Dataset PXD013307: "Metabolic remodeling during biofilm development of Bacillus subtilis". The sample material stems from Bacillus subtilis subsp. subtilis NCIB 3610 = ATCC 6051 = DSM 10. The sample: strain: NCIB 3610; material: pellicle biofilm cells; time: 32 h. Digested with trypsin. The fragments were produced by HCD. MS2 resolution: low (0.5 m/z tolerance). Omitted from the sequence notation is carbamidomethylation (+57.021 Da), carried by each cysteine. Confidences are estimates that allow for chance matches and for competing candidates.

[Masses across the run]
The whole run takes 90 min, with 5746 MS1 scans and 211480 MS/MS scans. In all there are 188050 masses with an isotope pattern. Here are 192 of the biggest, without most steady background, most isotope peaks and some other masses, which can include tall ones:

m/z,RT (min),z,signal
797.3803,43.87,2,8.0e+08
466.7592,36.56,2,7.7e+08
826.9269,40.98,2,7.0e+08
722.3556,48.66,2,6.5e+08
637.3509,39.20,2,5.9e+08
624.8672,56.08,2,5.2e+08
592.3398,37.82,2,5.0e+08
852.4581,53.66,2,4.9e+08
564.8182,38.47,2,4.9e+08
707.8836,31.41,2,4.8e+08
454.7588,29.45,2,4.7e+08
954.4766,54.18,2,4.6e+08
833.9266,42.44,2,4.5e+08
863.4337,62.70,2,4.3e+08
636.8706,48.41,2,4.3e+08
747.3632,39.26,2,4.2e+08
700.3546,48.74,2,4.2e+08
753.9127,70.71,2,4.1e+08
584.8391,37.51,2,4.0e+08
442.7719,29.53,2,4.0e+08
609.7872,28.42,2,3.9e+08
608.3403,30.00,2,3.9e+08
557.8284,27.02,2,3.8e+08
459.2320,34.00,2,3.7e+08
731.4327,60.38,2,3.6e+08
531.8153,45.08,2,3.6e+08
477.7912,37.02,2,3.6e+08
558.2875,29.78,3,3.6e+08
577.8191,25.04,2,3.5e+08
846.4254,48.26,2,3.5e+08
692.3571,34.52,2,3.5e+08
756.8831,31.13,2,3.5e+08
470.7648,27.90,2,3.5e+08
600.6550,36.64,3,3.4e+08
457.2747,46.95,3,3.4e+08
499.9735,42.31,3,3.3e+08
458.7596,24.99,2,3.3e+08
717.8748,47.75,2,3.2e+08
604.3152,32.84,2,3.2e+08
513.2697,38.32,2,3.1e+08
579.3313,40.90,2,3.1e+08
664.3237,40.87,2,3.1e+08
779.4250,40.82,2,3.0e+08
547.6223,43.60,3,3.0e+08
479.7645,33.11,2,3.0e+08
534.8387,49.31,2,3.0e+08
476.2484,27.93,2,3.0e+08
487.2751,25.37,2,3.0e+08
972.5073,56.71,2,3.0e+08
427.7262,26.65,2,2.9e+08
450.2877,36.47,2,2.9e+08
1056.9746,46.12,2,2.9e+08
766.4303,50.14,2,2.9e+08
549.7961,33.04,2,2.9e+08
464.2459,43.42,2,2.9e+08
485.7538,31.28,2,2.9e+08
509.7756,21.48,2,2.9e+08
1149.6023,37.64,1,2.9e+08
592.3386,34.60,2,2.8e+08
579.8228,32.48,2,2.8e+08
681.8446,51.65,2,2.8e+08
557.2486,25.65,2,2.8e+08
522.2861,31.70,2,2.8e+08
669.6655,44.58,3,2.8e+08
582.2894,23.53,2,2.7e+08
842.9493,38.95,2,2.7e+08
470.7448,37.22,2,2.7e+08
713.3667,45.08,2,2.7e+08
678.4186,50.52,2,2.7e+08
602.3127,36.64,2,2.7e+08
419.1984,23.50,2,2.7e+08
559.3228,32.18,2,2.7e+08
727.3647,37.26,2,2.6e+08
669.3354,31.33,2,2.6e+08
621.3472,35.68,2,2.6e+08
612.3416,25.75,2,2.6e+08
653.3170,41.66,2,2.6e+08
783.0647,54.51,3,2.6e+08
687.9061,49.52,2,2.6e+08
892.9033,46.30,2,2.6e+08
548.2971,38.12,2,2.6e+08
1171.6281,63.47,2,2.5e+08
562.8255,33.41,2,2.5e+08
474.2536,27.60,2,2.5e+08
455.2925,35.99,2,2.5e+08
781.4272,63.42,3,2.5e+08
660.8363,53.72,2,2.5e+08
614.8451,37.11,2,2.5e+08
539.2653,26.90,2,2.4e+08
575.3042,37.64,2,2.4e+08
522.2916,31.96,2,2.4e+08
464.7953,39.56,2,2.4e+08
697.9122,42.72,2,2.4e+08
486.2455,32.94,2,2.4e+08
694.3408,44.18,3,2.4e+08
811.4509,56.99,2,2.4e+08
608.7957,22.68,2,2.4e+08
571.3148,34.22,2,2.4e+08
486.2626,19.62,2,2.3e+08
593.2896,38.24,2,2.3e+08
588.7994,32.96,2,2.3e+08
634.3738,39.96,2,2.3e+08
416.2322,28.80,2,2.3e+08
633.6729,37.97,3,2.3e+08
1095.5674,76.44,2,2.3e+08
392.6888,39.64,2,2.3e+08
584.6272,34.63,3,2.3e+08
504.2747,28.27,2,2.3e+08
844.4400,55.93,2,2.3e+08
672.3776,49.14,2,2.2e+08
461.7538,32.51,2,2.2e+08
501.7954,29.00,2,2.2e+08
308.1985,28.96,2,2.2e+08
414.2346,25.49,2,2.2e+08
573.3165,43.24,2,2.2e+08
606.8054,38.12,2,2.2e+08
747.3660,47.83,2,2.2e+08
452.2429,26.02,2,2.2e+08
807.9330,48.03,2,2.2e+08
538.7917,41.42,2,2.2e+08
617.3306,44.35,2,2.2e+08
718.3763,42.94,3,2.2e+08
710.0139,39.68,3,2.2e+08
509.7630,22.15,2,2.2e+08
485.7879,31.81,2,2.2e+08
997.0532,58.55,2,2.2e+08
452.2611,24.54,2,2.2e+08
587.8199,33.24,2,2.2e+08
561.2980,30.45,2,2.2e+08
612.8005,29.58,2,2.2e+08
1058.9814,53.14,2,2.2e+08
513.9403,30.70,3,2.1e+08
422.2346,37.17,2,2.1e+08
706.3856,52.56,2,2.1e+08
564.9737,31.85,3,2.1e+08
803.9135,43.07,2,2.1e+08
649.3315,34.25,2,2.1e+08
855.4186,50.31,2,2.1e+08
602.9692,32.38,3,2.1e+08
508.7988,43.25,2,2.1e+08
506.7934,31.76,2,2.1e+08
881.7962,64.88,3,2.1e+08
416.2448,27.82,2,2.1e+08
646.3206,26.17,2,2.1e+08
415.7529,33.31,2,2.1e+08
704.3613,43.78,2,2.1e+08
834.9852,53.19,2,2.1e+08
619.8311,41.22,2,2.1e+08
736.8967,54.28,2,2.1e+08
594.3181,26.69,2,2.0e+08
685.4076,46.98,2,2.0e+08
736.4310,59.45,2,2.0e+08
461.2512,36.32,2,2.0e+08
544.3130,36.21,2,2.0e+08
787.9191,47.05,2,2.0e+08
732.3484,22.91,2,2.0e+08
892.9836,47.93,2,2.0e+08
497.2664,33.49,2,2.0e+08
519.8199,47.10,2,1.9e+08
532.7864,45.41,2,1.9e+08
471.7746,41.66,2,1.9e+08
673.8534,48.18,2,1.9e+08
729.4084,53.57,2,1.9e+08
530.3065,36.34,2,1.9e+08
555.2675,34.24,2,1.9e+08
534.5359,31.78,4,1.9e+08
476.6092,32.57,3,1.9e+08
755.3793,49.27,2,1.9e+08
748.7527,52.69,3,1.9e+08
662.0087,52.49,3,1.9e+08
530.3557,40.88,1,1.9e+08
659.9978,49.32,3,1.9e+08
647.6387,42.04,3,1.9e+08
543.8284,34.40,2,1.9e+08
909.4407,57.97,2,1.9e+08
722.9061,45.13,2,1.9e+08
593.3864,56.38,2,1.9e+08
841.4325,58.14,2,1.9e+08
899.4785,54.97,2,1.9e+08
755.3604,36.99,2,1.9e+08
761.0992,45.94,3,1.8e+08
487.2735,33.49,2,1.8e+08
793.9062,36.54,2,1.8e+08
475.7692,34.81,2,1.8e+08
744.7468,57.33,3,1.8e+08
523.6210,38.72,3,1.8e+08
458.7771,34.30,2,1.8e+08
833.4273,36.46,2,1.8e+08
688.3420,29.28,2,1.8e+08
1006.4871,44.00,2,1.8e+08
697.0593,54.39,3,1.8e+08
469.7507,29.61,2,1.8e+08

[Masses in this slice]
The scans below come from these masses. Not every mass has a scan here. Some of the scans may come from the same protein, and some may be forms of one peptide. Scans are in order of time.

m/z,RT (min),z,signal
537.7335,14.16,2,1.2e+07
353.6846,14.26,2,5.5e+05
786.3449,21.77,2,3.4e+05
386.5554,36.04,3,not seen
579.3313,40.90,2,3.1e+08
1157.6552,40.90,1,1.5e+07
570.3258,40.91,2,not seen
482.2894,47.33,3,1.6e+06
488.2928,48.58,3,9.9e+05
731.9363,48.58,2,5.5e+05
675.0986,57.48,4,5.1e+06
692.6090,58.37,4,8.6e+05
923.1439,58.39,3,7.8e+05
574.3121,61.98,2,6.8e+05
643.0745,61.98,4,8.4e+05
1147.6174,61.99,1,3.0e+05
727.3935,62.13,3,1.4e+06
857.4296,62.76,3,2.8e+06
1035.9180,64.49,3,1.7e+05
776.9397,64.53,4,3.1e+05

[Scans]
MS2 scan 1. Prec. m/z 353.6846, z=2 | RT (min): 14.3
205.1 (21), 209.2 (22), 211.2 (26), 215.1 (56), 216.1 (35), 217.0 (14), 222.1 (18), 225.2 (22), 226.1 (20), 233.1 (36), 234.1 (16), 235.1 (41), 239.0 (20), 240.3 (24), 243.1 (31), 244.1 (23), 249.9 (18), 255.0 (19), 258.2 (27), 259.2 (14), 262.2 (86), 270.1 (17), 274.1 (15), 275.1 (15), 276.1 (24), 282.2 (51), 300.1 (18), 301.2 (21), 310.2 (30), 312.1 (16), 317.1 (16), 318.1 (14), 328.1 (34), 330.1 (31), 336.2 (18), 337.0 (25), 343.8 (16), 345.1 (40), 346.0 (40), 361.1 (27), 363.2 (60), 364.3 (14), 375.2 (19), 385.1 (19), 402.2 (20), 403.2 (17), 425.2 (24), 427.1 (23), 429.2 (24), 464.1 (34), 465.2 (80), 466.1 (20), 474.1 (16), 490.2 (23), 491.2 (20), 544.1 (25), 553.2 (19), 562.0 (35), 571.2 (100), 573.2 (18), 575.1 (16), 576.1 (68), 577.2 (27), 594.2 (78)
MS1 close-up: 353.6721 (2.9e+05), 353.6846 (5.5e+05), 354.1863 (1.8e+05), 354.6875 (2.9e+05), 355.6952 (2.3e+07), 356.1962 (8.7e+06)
Candidates, best first: no peptide assigned

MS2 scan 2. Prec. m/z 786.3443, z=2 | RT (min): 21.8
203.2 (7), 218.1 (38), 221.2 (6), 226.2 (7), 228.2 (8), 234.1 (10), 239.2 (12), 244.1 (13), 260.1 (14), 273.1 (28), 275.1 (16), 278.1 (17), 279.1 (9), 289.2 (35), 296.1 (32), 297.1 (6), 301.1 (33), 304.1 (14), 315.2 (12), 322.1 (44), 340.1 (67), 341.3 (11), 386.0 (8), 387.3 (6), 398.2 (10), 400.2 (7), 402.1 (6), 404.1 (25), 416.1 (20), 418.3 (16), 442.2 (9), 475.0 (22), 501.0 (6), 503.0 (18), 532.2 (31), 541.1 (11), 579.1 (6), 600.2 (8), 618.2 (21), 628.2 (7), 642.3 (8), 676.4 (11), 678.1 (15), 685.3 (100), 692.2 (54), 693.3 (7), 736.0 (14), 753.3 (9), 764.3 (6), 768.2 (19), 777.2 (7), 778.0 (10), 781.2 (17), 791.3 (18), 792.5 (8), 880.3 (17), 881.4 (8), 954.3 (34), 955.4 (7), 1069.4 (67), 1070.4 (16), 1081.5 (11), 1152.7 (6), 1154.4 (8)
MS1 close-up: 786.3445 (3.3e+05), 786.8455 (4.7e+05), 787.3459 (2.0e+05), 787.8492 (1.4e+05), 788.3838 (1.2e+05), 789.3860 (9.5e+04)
Candidates, best first:
- TTHYDYVCNEAAK [0.99]
Peak annotations: 203.2 b_2, 218.1 y_2, 289.2 y_3, 322.1 b_3-H2O, 340.1 b_3, 400.2 y_4-H2O, 418.3 y_4, 503.0 b_4, 532.2 y_5, 600.2 b_5-H2O, 618.2 b_5, 642.3 b_10++, 676.4 y_11-H2O++, 685.3 y_11++, 692.2 y_6, 693.3 y_6 isotope, 736.0 y_12++, 753.3 a_6, 781.2 b_6, 791.3 y_7, 880.3 b_7, 881.4 b_7 isotope, 954.3 y_8, 955.4 y_8 isotope, 1069.4 y_9, 1070.4 y_9 isotope, 1154.4 b_9

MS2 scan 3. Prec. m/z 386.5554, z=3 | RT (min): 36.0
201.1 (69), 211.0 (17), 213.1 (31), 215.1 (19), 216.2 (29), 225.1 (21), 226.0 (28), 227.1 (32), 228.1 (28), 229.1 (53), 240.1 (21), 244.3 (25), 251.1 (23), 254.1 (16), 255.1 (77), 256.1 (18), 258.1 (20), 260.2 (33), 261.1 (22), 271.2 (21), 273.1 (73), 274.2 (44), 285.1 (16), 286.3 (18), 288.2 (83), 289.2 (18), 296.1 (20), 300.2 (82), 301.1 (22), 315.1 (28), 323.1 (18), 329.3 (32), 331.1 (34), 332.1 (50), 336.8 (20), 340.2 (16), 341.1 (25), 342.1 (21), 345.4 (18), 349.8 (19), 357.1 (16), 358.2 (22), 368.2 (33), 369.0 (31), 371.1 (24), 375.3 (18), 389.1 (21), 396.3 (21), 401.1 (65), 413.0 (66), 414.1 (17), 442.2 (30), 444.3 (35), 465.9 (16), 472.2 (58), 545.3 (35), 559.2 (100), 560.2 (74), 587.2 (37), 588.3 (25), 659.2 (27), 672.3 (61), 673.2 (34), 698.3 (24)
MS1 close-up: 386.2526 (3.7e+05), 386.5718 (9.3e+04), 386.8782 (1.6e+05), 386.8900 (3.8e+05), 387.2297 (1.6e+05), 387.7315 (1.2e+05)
Candidates, best first:
- LLSGAEDALLR [0.99]
Peak annotations: 227.1 b_2, 288.2 y_2, 296.1 b_3-H2O, 371.1 b_4, 401.1 y_3, 442.2 b_5, 472.2 y_4, 587.2 y_5

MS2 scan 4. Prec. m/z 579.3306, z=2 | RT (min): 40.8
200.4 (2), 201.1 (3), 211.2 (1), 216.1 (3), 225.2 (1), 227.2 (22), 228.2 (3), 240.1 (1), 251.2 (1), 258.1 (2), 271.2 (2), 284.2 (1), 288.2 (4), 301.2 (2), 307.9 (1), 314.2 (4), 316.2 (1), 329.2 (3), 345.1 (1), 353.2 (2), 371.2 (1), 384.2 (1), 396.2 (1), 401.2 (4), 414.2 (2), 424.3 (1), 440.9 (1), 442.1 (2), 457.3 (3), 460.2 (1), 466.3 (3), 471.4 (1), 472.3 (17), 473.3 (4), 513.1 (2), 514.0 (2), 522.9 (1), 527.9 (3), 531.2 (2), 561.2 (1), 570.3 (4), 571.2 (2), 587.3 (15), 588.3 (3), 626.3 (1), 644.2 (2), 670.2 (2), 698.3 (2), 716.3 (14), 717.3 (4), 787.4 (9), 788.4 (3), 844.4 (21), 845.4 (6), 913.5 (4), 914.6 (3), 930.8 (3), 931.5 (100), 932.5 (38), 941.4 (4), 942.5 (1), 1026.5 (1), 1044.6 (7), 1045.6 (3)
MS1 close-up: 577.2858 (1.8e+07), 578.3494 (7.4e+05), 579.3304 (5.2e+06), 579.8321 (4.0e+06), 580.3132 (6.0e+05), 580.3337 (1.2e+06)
Same neutral mass as scan 3, at another charge, but 5 min later. Recurring here: that scan's b_2, b_5, y_2, y_3, y_4 and y_5.
Candidates, best first:
- LLSGAEDALLR [0.99]
Peak annotations: 227.2 b_2, 288.2 y_2, 314.2 b_3, 401.2 y_3, 442.1 b_5, 466.3 y_9++, 472.3 y_4, 473.3 y_4 isotope, 587.3 y_5, 588.3 y_5 isotope, 716.3 y_6, 717.3 y_6 isotope, 787.4 y_7, 788.4 y_7 isotope, 844.4 y_8, 845.4 y_8 isotope, 913.5 y_9-H2O, 914.6 y_9-H2O isotope, 931.5 y_9, 932.5 y_9 isotope, 1044.6 y_10, 1045.6 y_10 isotope

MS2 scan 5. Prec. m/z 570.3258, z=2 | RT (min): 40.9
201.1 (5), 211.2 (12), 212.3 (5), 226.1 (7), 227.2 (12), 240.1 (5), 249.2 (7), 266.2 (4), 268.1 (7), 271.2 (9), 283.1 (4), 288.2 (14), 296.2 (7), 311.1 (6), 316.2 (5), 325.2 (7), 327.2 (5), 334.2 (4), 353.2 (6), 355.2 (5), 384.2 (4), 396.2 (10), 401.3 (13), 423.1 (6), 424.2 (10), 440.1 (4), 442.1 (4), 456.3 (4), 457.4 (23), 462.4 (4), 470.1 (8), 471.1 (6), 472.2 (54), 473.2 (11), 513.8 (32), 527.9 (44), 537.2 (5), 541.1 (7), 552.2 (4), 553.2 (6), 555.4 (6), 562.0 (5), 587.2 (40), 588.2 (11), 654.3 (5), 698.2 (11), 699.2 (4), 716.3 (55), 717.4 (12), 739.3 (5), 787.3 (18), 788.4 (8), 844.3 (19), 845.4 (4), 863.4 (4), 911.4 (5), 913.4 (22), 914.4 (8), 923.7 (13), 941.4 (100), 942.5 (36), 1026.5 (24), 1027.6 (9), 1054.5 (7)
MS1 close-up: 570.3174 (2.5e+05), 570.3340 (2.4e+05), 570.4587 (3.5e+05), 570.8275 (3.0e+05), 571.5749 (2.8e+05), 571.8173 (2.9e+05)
Against scan 3, this peptide measures about 18.01 Da lighter. The peaks in common include scan 3's b_2, y_2, y_3, y_4 and y_5. Shifted by that mass: that scan's b_4 to 353.2, b_5 to 424.2.
Candidates, best first:
- LLS(-18.01)GAEDALLR [0.90]
Peak annotations: 227.2 b_2, 268.1 a_3, 288.2 y_2, 296.2 b_3, 325.2 a_4, 353.2 b_4, 384.2 y_3-NH3, 396.2 a_5, 401.3 y_3, 424.2 b_5, 457.4 y_9++, 472.2 y_4, 473.2 y_4 isotope, 513.8 y_10++, 553.2 b_6, 587.2 y_5, 588.2 y_5 isotope, 716.3 y_6, 717.4 y_6 isotope, 739.3 b_8, 787.3 y_7, 788.4 y_7 isotope, 844.3 y_8, 845.4 y_8 isotope, 913.4 y_9, 914.4 y_9 isotope, 1026.5 y_10, 1027.6 y_10 isotope

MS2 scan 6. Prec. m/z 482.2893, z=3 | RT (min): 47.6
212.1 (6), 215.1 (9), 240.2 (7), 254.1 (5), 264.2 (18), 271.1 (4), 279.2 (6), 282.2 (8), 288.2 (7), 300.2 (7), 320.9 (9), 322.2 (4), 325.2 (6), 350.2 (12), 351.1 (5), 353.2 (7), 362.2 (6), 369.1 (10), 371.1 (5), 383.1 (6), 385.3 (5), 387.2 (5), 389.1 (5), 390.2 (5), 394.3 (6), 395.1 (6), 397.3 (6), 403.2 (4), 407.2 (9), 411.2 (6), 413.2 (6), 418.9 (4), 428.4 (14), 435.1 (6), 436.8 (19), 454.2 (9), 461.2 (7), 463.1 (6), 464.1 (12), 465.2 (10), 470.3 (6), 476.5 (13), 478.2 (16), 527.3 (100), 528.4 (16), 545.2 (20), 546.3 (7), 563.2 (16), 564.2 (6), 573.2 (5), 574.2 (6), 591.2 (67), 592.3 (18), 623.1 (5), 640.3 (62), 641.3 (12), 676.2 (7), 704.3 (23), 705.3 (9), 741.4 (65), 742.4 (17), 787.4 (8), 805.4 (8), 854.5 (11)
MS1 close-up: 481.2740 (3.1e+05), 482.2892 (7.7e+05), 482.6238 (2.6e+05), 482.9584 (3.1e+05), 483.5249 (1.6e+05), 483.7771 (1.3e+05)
Candidates, best first:
- KYDAIITLGT(-18.01)VIR [0.85]
Peak annotations: 264.2 y_5++ or a_2, 271.1 y_2-NH3, 288.2 y_2, 320.9 y_6++, 369.1 y_3-H2O, 387.2 y_3, 389.1 b_3-H2O, 403.2 b_7++, 407.2 b_3, 470.3 y_4, 476.5 precursor-H2O+++, 478.2 b_4, 527.3 y_5, 528.4 y_5 isotope, 563.2 a_5, 591.2 b_5, 592.3 b_5 isotope, 640.3 y_6, 641.3 y_6 isotope, 704.3 b_6, 705.3 b_6 isotope, 741.4 y_7, 742.4 y_7 isotope, 787.4 b_7-H2O, 805.4 b_7, 854.5 y_8

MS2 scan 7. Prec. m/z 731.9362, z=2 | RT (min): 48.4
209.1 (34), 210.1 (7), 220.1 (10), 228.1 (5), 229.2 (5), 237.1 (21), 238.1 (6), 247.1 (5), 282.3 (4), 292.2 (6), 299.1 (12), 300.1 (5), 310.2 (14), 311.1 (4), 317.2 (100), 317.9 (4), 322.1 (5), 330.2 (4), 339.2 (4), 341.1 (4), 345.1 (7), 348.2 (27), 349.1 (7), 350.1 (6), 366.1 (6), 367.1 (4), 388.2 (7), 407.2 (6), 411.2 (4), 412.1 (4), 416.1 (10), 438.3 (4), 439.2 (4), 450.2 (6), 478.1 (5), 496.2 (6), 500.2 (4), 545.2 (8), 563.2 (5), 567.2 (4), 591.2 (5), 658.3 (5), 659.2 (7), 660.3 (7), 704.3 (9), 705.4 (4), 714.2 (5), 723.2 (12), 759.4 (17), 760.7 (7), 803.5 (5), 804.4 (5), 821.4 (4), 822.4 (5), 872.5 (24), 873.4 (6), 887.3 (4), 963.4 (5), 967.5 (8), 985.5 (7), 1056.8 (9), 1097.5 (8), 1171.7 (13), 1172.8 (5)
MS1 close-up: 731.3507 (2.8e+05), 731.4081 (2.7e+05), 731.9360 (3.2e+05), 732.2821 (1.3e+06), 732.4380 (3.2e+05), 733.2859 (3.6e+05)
Compared with scan 6, the neutral mass is about 18.01 Da heavier. The peaks in common include scan 6's b_3, b_4, b_5 and b_6. Shifted by that mass: scan 6's y_5 to 545.2, y_7 to 759.4, y_8 to 872.5.
Candidates, best first:
- KYDAIITLGTVIR [0.99]
Peak annotations: 292.2 b_2, 407.2 b_3, 450.2 a_4, 478.1 b_4, 545.2 y_5, 563.2 a_5, 591.2 b_5, 704.3 b_6, 705.4 b_6 isotope, 723.2 precursor-H2O++, 759.4 y_7, 872.5 y_8, 873.4 y_8 isotope, 967.5 y_9-H2O, 985.5 y_9, 1056.8 y_10, 1171.7 y_11, 1172.8 y_11 isotope

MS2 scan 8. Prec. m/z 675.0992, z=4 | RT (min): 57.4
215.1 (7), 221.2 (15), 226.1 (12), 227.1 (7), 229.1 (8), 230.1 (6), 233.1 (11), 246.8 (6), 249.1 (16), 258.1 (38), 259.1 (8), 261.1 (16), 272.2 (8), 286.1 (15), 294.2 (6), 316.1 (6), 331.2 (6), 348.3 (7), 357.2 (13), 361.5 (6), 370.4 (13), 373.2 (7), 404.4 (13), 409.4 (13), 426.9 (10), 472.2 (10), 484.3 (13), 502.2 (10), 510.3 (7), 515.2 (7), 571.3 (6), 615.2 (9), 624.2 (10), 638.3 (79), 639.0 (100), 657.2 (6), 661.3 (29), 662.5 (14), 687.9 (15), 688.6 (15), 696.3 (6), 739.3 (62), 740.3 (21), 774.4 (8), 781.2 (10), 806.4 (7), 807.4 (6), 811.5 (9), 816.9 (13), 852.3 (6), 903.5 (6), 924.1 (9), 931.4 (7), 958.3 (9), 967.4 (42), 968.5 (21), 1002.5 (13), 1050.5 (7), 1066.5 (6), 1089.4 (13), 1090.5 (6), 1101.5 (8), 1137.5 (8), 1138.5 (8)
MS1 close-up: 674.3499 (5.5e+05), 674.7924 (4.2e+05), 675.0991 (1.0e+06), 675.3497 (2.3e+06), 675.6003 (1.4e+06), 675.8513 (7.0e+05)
Candidates, best first:
- HGVDTNDIDVAWVPGAFEIPFAAKK [0.80]
- HGVESNDIDVAWVPGAFEIPFAAKK [0.15]
More than one sequence is compatible with the scan.
Peak annotations (top candidate): 258.1 y_2-NH3, 294.2 b_3, 331.2 y_6++, 370.4 b_7++, 426.9 b_8++, 484.3 b_9++, 510.3 b_5, 624.2 b_6, 638.3 y_12++, 661.3 y_6, 662.5 b_12++, 687.9 y_13++, 739.3 b_7, 740.3 b_7 isotope, 774.4 y_7, 781.2 y_14++, 816.9 y_15++, 852.3 b_8, 903.5 y_8, 967.4 b_9, 968.5 b_9 isotope, 1050.5 y_9, 1066.5 b_10, 1137.5 b_11

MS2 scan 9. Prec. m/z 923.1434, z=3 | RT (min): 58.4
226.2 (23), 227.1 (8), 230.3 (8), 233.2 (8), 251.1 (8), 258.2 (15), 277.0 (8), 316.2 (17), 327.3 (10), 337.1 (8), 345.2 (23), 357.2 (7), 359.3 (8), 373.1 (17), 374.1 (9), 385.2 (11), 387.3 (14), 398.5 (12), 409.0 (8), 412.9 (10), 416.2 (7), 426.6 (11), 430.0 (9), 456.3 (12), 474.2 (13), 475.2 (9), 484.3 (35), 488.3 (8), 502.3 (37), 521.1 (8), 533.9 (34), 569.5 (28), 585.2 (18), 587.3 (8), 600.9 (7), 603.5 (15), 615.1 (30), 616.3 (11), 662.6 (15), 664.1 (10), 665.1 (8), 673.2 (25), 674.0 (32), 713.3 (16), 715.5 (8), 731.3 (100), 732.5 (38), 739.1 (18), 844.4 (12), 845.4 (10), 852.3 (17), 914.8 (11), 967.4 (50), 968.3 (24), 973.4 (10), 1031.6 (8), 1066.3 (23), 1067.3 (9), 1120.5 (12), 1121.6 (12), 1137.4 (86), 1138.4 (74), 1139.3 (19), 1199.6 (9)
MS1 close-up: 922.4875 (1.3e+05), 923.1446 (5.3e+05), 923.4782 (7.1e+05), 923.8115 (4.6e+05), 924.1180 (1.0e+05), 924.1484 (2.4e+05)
Candidates, best first:
- HGVDTNDIDVAWVPGAFEIPFAAK(+70.04)K [0.60]
- HGVDTNDIDVAWVPGAFEIPFAAKK(+70.04) [0.30]
Positional isomers that this scan does not fully resolve.
Peak annotations (top candidate): 345.2 y_2, 409.0 b_4, 416.2 y_3, 426.6 b_8++, 484.3 b_9++, 533.9 b_10++, 569.5 b_11++, 587.3 y_10-H2O++, 600.9 y_16+++, 673.2 y_12++, 713.3 y_6-H2O, 715.5 y_19+++, 731.3 y_6, 739.1 b_7, 844.4 y_7, 852.3 b_8, 967.4 b_9, 968.3 b_9 isotope, 973.4 y_8, 1066.3 b_10, 1120.5 y_9, 1137.4 b_11, 1138.4 b_11 isotope

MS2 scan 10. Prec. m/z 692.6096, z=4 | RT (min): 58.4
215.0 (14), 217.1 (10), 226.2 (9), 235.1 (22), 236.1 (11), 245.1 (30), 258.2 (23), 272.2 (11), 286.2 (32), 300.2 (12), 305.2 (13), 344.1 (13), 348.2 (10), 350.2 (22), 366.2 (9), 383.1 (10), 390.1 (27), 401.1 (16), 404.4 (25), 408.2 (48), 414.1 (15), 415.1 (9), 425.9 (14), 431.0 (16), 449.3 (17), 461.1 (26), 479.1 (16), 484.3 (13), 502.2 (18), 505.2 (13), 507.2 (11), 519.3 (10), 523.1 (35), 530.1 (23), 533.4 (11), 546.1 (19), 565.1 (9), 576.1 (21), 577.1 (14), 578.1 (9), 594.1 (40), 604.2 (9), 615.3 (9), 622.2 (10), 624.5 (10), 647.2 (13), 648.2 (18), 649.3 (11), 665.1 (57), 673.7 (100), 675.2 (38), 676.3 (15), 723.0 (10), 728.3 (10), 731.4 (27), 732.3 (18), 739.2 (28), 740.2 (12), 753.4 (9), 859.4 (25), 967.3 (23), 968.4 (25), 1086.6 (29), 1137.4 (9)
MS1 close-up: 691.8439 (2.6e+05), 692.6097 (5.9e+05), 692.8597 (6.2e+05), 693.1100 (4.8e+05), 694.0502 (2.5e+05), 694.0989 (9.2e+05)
Candidates, best first:
- HGVDTNDIDVAWVPGAFEIPFAAK(+70.04)K [0.20]
- HGVDTNDIDVAWVPGAFEIPFAAKK(+70.04) [0.15]
Positional isomers that this scan does not fully resolve.
Peak annotations (top candidate): 366.2 y_6++, 484.3 b_9++, 673.7 y_12++, 723.0 y_13++, 731.4 y_6, 739.2 b_7, 740.2 b_7 isotope, 967.3 b_9, 1137.4 b_11

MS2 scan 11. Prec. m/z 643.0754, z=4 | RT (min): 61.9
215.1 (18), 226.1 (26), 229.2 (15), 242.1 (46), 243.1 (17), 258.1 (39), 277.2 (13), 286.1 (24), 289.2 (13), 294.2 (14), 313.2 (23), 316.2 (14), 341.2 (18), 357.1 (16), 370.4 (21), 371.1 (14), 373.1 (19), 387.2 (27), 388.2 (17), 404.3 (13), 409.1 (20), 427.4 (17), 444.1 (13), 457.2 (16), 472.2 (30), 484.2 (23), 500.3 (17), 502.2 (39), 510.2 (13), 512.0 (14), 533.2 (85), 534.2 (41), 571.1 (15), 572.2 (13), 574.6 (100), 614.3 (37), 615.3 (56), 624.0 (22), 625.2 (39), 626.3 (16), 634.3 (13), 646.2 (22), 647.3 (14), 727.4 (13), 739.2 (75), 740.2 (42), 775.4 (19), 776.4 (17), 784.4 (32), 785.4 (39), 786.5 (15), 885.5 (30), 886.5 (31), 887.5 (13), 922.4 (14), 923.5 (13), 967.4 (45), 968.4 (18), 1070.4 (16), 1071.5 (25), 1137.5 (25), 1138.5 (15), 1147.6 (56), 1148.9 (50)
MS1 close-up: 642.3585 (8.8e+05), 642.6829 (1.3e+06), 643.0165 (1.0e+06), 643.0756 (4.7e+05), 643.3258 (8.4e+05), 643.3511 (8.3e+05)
Candidates, best first:
- HGVESNDIDVAWVPGAFEIPFAAK [0.70]
- HGVDTNDIDVAWVPGAFEIPFAAK [0.15]
More than one sequence is compatible with the scan.
Peak annotations (top candidate): 289.2 y_3, 294.2 b_3, 370.4 b_7++, 484.2 b_9++, 510.2 b_5, 533.2 y_5, 534.2 y_5 isotope, 624.0 y_12++, 646.2 y_6, 739.2 b_7, 740.2 b_7 isotope, 775.4 y_7, 922.4 y_8, 967.4 b_9, 968.4 b_9 isotope, 1137.5 b_11, 1147.6 y_11

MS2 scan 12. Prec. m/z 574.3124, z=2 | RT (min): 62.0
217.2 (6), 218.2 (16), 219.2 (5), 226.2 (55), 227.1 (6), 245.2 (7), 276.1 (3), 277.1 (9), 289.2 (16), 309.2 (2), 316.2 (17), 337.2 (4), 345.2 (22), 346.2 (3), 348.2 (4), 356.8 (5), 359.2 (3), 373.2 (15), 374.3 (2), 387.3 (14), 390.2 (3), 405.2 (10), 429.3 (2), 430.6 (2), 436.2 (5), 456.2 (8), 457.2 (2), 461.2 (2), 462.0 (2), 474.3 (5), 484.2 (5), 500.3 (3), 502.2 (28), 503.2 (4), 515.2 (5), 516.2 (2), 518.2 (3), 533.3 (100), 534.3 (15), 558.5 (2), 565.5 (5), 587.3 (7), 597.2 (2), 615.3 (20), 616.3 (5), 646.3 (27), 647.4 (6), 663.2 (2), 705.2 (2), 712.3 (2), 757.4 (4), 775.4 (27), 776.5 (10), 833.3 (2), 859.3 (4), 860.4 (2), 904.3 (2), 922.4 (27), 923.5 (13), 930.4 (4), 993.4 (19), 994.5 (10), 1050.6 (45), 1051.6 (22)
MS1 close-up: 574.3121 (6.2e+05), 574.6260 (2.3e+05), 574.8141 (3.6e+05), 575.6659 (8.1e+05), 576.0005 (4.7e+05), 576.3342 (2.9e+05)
Candidates, best first:
- PGAFEIPFAAK [0.99]
Peak annotations: 218.2 y_2, 226.2 b_3, 289.2 y_3, 345.2 a_4, 373.2 b_4, 374.3 b_4 isotope, 436.2 y_4, 474.3 a_5, 484.2 b_5-H2O, 502.2 b_5, 503.2 b_5 isotope, 533.3 y_5, 534.3 y_5 isotope, 565.5 precursor-H2O++, 587.3 a_6, 615.3 b_6, 616.3 b_6 isotope, 646.3 y_6, 647.4 y_6 isotope, 712.3 b_7, 757.4 y_7-H2O, 775.4 y_7, 776.5 y_7 isotope, 859.3 b_8, 860.4 b_8 isotope, 922.4 y_8, 923.5 y_8 isotope, 930.4 b_9, 993.4 y_9, 994.5 y_9 isotope, 1050.6 y_10, 1051.6 y_10 isotope

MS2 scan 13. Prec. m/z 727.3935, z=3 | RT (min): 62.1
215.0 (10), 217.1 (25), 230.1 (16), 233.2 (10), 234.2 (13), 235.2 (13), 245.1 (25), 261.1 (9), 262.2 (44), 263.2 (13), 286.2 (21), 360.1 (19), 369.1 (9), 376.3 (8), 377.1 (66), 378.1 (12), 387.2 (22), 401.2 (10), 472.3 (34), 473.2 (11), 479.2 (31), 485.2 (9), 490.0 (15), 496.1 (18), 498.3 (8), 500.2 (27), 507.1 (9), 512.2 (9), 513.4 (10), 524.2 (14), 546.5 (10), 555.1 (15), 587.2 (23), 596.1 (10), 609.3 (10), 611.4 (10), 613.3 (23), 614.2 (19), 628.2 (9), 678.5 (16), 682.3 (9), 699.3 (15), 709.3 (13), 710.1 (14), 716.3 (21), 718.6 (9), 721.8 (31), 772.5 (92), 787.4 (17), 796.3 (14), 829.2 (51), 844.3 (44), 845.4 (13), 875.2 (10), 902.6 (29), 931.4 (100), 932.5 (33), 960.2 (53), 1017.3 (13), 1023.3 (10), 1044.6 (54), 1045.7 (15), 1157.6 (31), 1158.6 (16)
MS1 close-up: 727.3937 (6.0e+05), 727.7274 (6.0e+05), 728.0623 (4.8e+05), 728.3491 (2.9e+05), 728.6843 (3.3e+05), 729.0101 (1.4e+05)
Compared with scan 4, this peptide measures about 1022.51 Da heavier. Shared peaks include scan 4's y_3, y_4, y_5, y_6, y_7, y_8, y_9 and y_10.
Candidates, best first:
- FNDFITSK(+70.04)LLSGAEDALLR [0.55]
Peak annotations: 234.2 a_2, 245.1 b_2-NH3, 262.2 b_2, 360.1 b_3-NH3, 377.1 b_3, 378.1 b_3 isotope, 401.2 y_3, 472.3 y_4, 473.2 y_4 isotope, 507.1 b_4-NH3, 512.2 b_8++, 524.2 b_4, 587.2 y_5, 678.5 y_12++ or y_18+++, 699.3 y_6-NH3, 716.3 y_6, 772.5 y_14++, 787.4 y_7, 829.2 y_15++, 844.3 y_8, 845.4 y_8 isotope, 902.6 y_16++, 931.4 y_9, 932.5 y_9 isotope, 960.2 y_17++, 1017.3 y_18++, 1023.3 b_8, 1044.6 y_10, 1045.7 y_10 isotope, 1157.6 y_11, 1158.6 y_11 isotope

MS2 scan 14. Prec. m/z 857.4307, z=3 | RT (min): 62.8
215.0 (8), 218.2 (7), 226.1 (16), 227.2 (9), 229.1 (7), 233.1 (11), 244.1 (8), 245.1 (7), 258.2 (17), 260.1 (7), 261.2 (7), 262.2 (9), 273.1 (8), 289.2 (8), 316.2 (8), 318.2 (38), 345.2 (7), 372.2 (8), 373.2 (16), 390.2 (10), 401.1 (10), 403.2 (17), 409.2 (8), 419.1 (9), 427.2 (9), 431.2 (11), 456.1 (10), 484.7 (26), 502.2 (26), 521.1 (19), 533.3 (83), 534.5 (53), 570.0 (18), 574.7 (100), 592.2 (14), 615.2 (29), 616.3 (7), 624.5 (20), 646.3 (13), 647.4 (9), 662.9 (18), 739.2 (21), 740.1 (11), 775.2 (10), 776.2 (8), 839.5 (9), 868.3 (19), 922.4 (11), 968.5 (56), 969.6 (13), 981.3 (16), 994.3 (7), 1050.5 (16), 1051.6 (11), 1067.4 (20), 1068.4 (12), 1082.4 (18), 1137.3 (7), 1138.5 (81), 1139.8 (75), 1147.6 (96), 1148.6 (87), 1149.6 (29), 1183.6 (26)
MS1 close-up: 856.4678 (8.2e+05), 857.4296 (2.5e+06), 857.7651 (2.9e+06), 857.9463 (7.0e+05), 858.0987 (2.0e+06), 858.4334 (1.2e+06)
Compared with scan 12, the neutral mass is about 1422.66 Da heavier. Shared peaks include scan 12's y_2, y_3, y_5, y_6, y_8 and y_10.
Candidates, best first:
- HGVDTN(+0.98)DIDVAWVPGAFEIPFAAK [0.60]
Peak annotations: 218.2 y_2, 289.2 y_3, 409.2 b_4, 427.2 b_8++, 484.7 b_9++, 533.3 y_5, 534.5 b_10++, 570.0 b_11++, 646.3 y_6, 662.9 b_12++, 922.4 y_8, 968.5 b_9, 969.6 b_9 isotope, 1050.5 y_10, 1051.6 y_10 isotope, 1067.4 b_10, 1068.4 b_10 isotope, 1138.5 b_11, 1147.6 y_11, 1148.6 y_11 isotope

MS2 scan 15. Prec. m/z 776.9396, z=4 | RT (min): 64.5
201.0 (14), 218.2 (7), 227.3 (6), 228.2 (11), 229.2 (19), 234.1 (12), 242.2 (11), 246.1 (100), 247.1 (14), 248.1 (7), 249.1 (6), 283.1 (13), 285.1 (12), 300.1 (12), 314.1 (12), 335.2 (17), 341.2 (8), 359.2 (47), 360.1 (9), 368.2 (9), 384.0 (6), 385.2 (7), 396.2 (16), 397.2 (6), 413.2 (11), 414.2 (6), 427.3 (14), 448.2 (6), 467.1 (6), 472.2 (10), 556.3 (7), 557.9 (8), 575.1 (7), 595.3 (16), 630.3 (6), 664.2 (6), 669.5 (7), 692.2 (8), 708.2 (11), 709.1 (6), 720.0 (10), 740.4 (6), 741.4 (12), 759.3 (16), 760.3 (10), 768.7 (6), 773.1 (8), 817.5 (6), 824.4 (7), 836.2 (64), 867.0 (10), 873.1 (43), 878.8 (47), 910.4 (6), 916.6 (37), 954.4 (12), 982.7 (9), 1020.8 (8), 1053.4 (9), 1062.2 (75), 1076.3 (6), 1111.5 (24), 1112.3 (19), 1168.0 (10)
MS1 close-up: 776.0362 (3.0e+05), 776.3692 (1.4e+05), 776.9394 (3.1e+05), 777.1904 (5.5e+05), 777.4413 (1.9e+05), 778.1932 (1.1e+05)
Candidates, best first:
- MNIIQGNLVGTGLKIGIVVGRFNDFITSK [0.99]
Peak annotations: 218.2 a_2, 234.1 y_2, 246.1 b_2, 335.2 y_3, 341.2 b_3-H2O, 359.2 b_3, 360.1 b_3 isotope, 448.2 y_4, 472.2 b_4, 595.3 y_5, 708.2 y_20+++, 741.4 y_21+++, 824.4 y_7, 836.2 y_24+++, 878.8 y_25+++, 916.6 y_26+++, 954.4 y_8-NH3 or y_17++, 982.7 y_18++, 1111.5 y_21++, 1168.0 y_22++

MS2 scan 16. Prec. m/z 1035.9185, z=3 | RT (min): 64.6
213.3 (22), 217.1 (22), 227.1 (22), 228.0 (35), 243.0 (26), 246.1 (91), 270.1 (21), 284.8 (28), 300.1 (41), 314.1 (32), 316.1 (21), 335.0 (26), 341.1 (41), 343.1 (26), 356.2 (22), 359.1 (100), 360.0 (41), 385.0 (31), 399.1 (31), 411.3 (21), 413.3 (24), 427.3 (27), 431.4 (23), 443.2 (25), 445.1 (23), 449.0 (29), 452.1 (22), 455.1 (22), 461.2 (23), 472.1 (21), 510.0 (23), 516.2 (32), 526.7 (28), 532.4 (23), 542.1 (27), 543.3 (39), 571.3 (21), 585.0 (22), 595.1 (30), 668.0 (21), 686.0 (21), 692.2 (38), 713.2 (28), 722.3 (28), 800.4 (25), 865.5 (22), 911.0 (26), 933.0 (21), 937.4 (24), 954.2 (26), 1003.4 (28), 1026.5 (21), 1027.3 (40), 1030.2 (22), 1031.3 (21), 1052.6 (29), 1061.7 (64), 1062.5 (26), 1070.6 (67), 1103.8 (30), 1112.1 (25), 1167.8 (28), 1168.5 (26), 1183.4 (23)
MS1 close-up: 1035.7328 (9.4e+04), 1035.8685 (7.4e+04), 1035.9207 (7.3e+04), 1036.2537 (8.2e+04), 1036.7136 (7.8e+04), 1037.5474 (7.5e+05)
Candidates, best first:
- MNIIQGNLVGTGLKIGIVVGRFNDFITSK as its M+1 isotope [0.80]
Peak annotations: 217.1 y_2-NH3, 228.0 b_2-H2O, 246.1 b_2, 335.0 y_3, 341.1 b_3-H2O, 359.1 b_3, 455.1 b_4-NH3, 472.1 b_4, 595.1 y_5, 954.2 y_17++ or y_27+++, 1061.7 y_20++, 1167.8 y_22++

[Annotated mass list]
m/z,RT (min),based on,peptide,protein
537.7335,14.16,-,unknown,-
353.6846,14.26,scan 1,unknown,-
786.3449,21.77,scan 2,TTHYDYVCNEAAK,ribH
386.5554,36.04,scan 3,LLSGAEDALLR,ribH
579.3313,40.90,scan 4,LLSGAEDALLR,ribH
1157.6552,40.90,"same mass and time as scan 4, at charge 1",LLSGAEDALLR,ribH
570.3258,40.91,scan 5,LLS(-18.01)GAEDALLR,ribH
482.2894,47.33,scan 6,KYDAIITLGT(-18.01)VIR,ribH
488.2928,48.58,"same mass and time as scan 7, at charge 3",KYDAIITLGTVIR,ribH
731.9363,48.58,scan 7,KYDAIITLGTVIR,ribH
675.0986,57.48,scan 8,HGVDTNDIDVAWVPGAFEIPFAAKK (uncertain),"ribH, if the peptide is right"
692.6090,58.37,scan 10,HGVDTNDIDVAWVPGAFEIPFAAK(+70.04)K (only a guess),"ribH, if the peptide is right"
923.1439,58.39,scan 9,HGVDTNDIDVAWVPGAFEIPFAAK(+70.04)K (site uncertain),ribH
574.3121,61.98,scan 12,PGAFEIPFAAK,ribH
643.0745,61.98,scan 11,HGVESNDIDVAWVPGAFEIPFAAK (uncertain),-
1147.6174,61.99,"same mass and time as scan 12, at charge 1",PGAFEIPFAAK,ribH
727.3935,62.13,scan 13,FNDFITSK(+70.04)LLSGAEDALLR (uncertain),"ribH, if the peptide is right"
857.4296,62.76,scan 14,HGVDTN(+0.98)DIDVAWVPGAFEIPFAAK (uncertain),"ribH, if the peptide is right"
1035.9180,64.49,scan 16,MNIIQGNLVGTGLKIGIVVGRFNDFITSK as its M+1 isotope (uncertain),"ribH, if the peptide is right"
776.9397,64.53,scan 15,MNIIQGNLVGTGLKIGIVVGRFNDFITSK,ribH

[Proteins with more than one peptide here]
- Scans 2, 3, 4, 5, 6, 7, 9, 12 and 15: 6 peptides of 6,7-dimethyl-8-ribityllumazine synthase (ribH, P11998). These scans cover residues 1-65, 71-83 and 86-98 of its 154 residues. Scans 8, 10, 13, 14 and 16 may belong here too.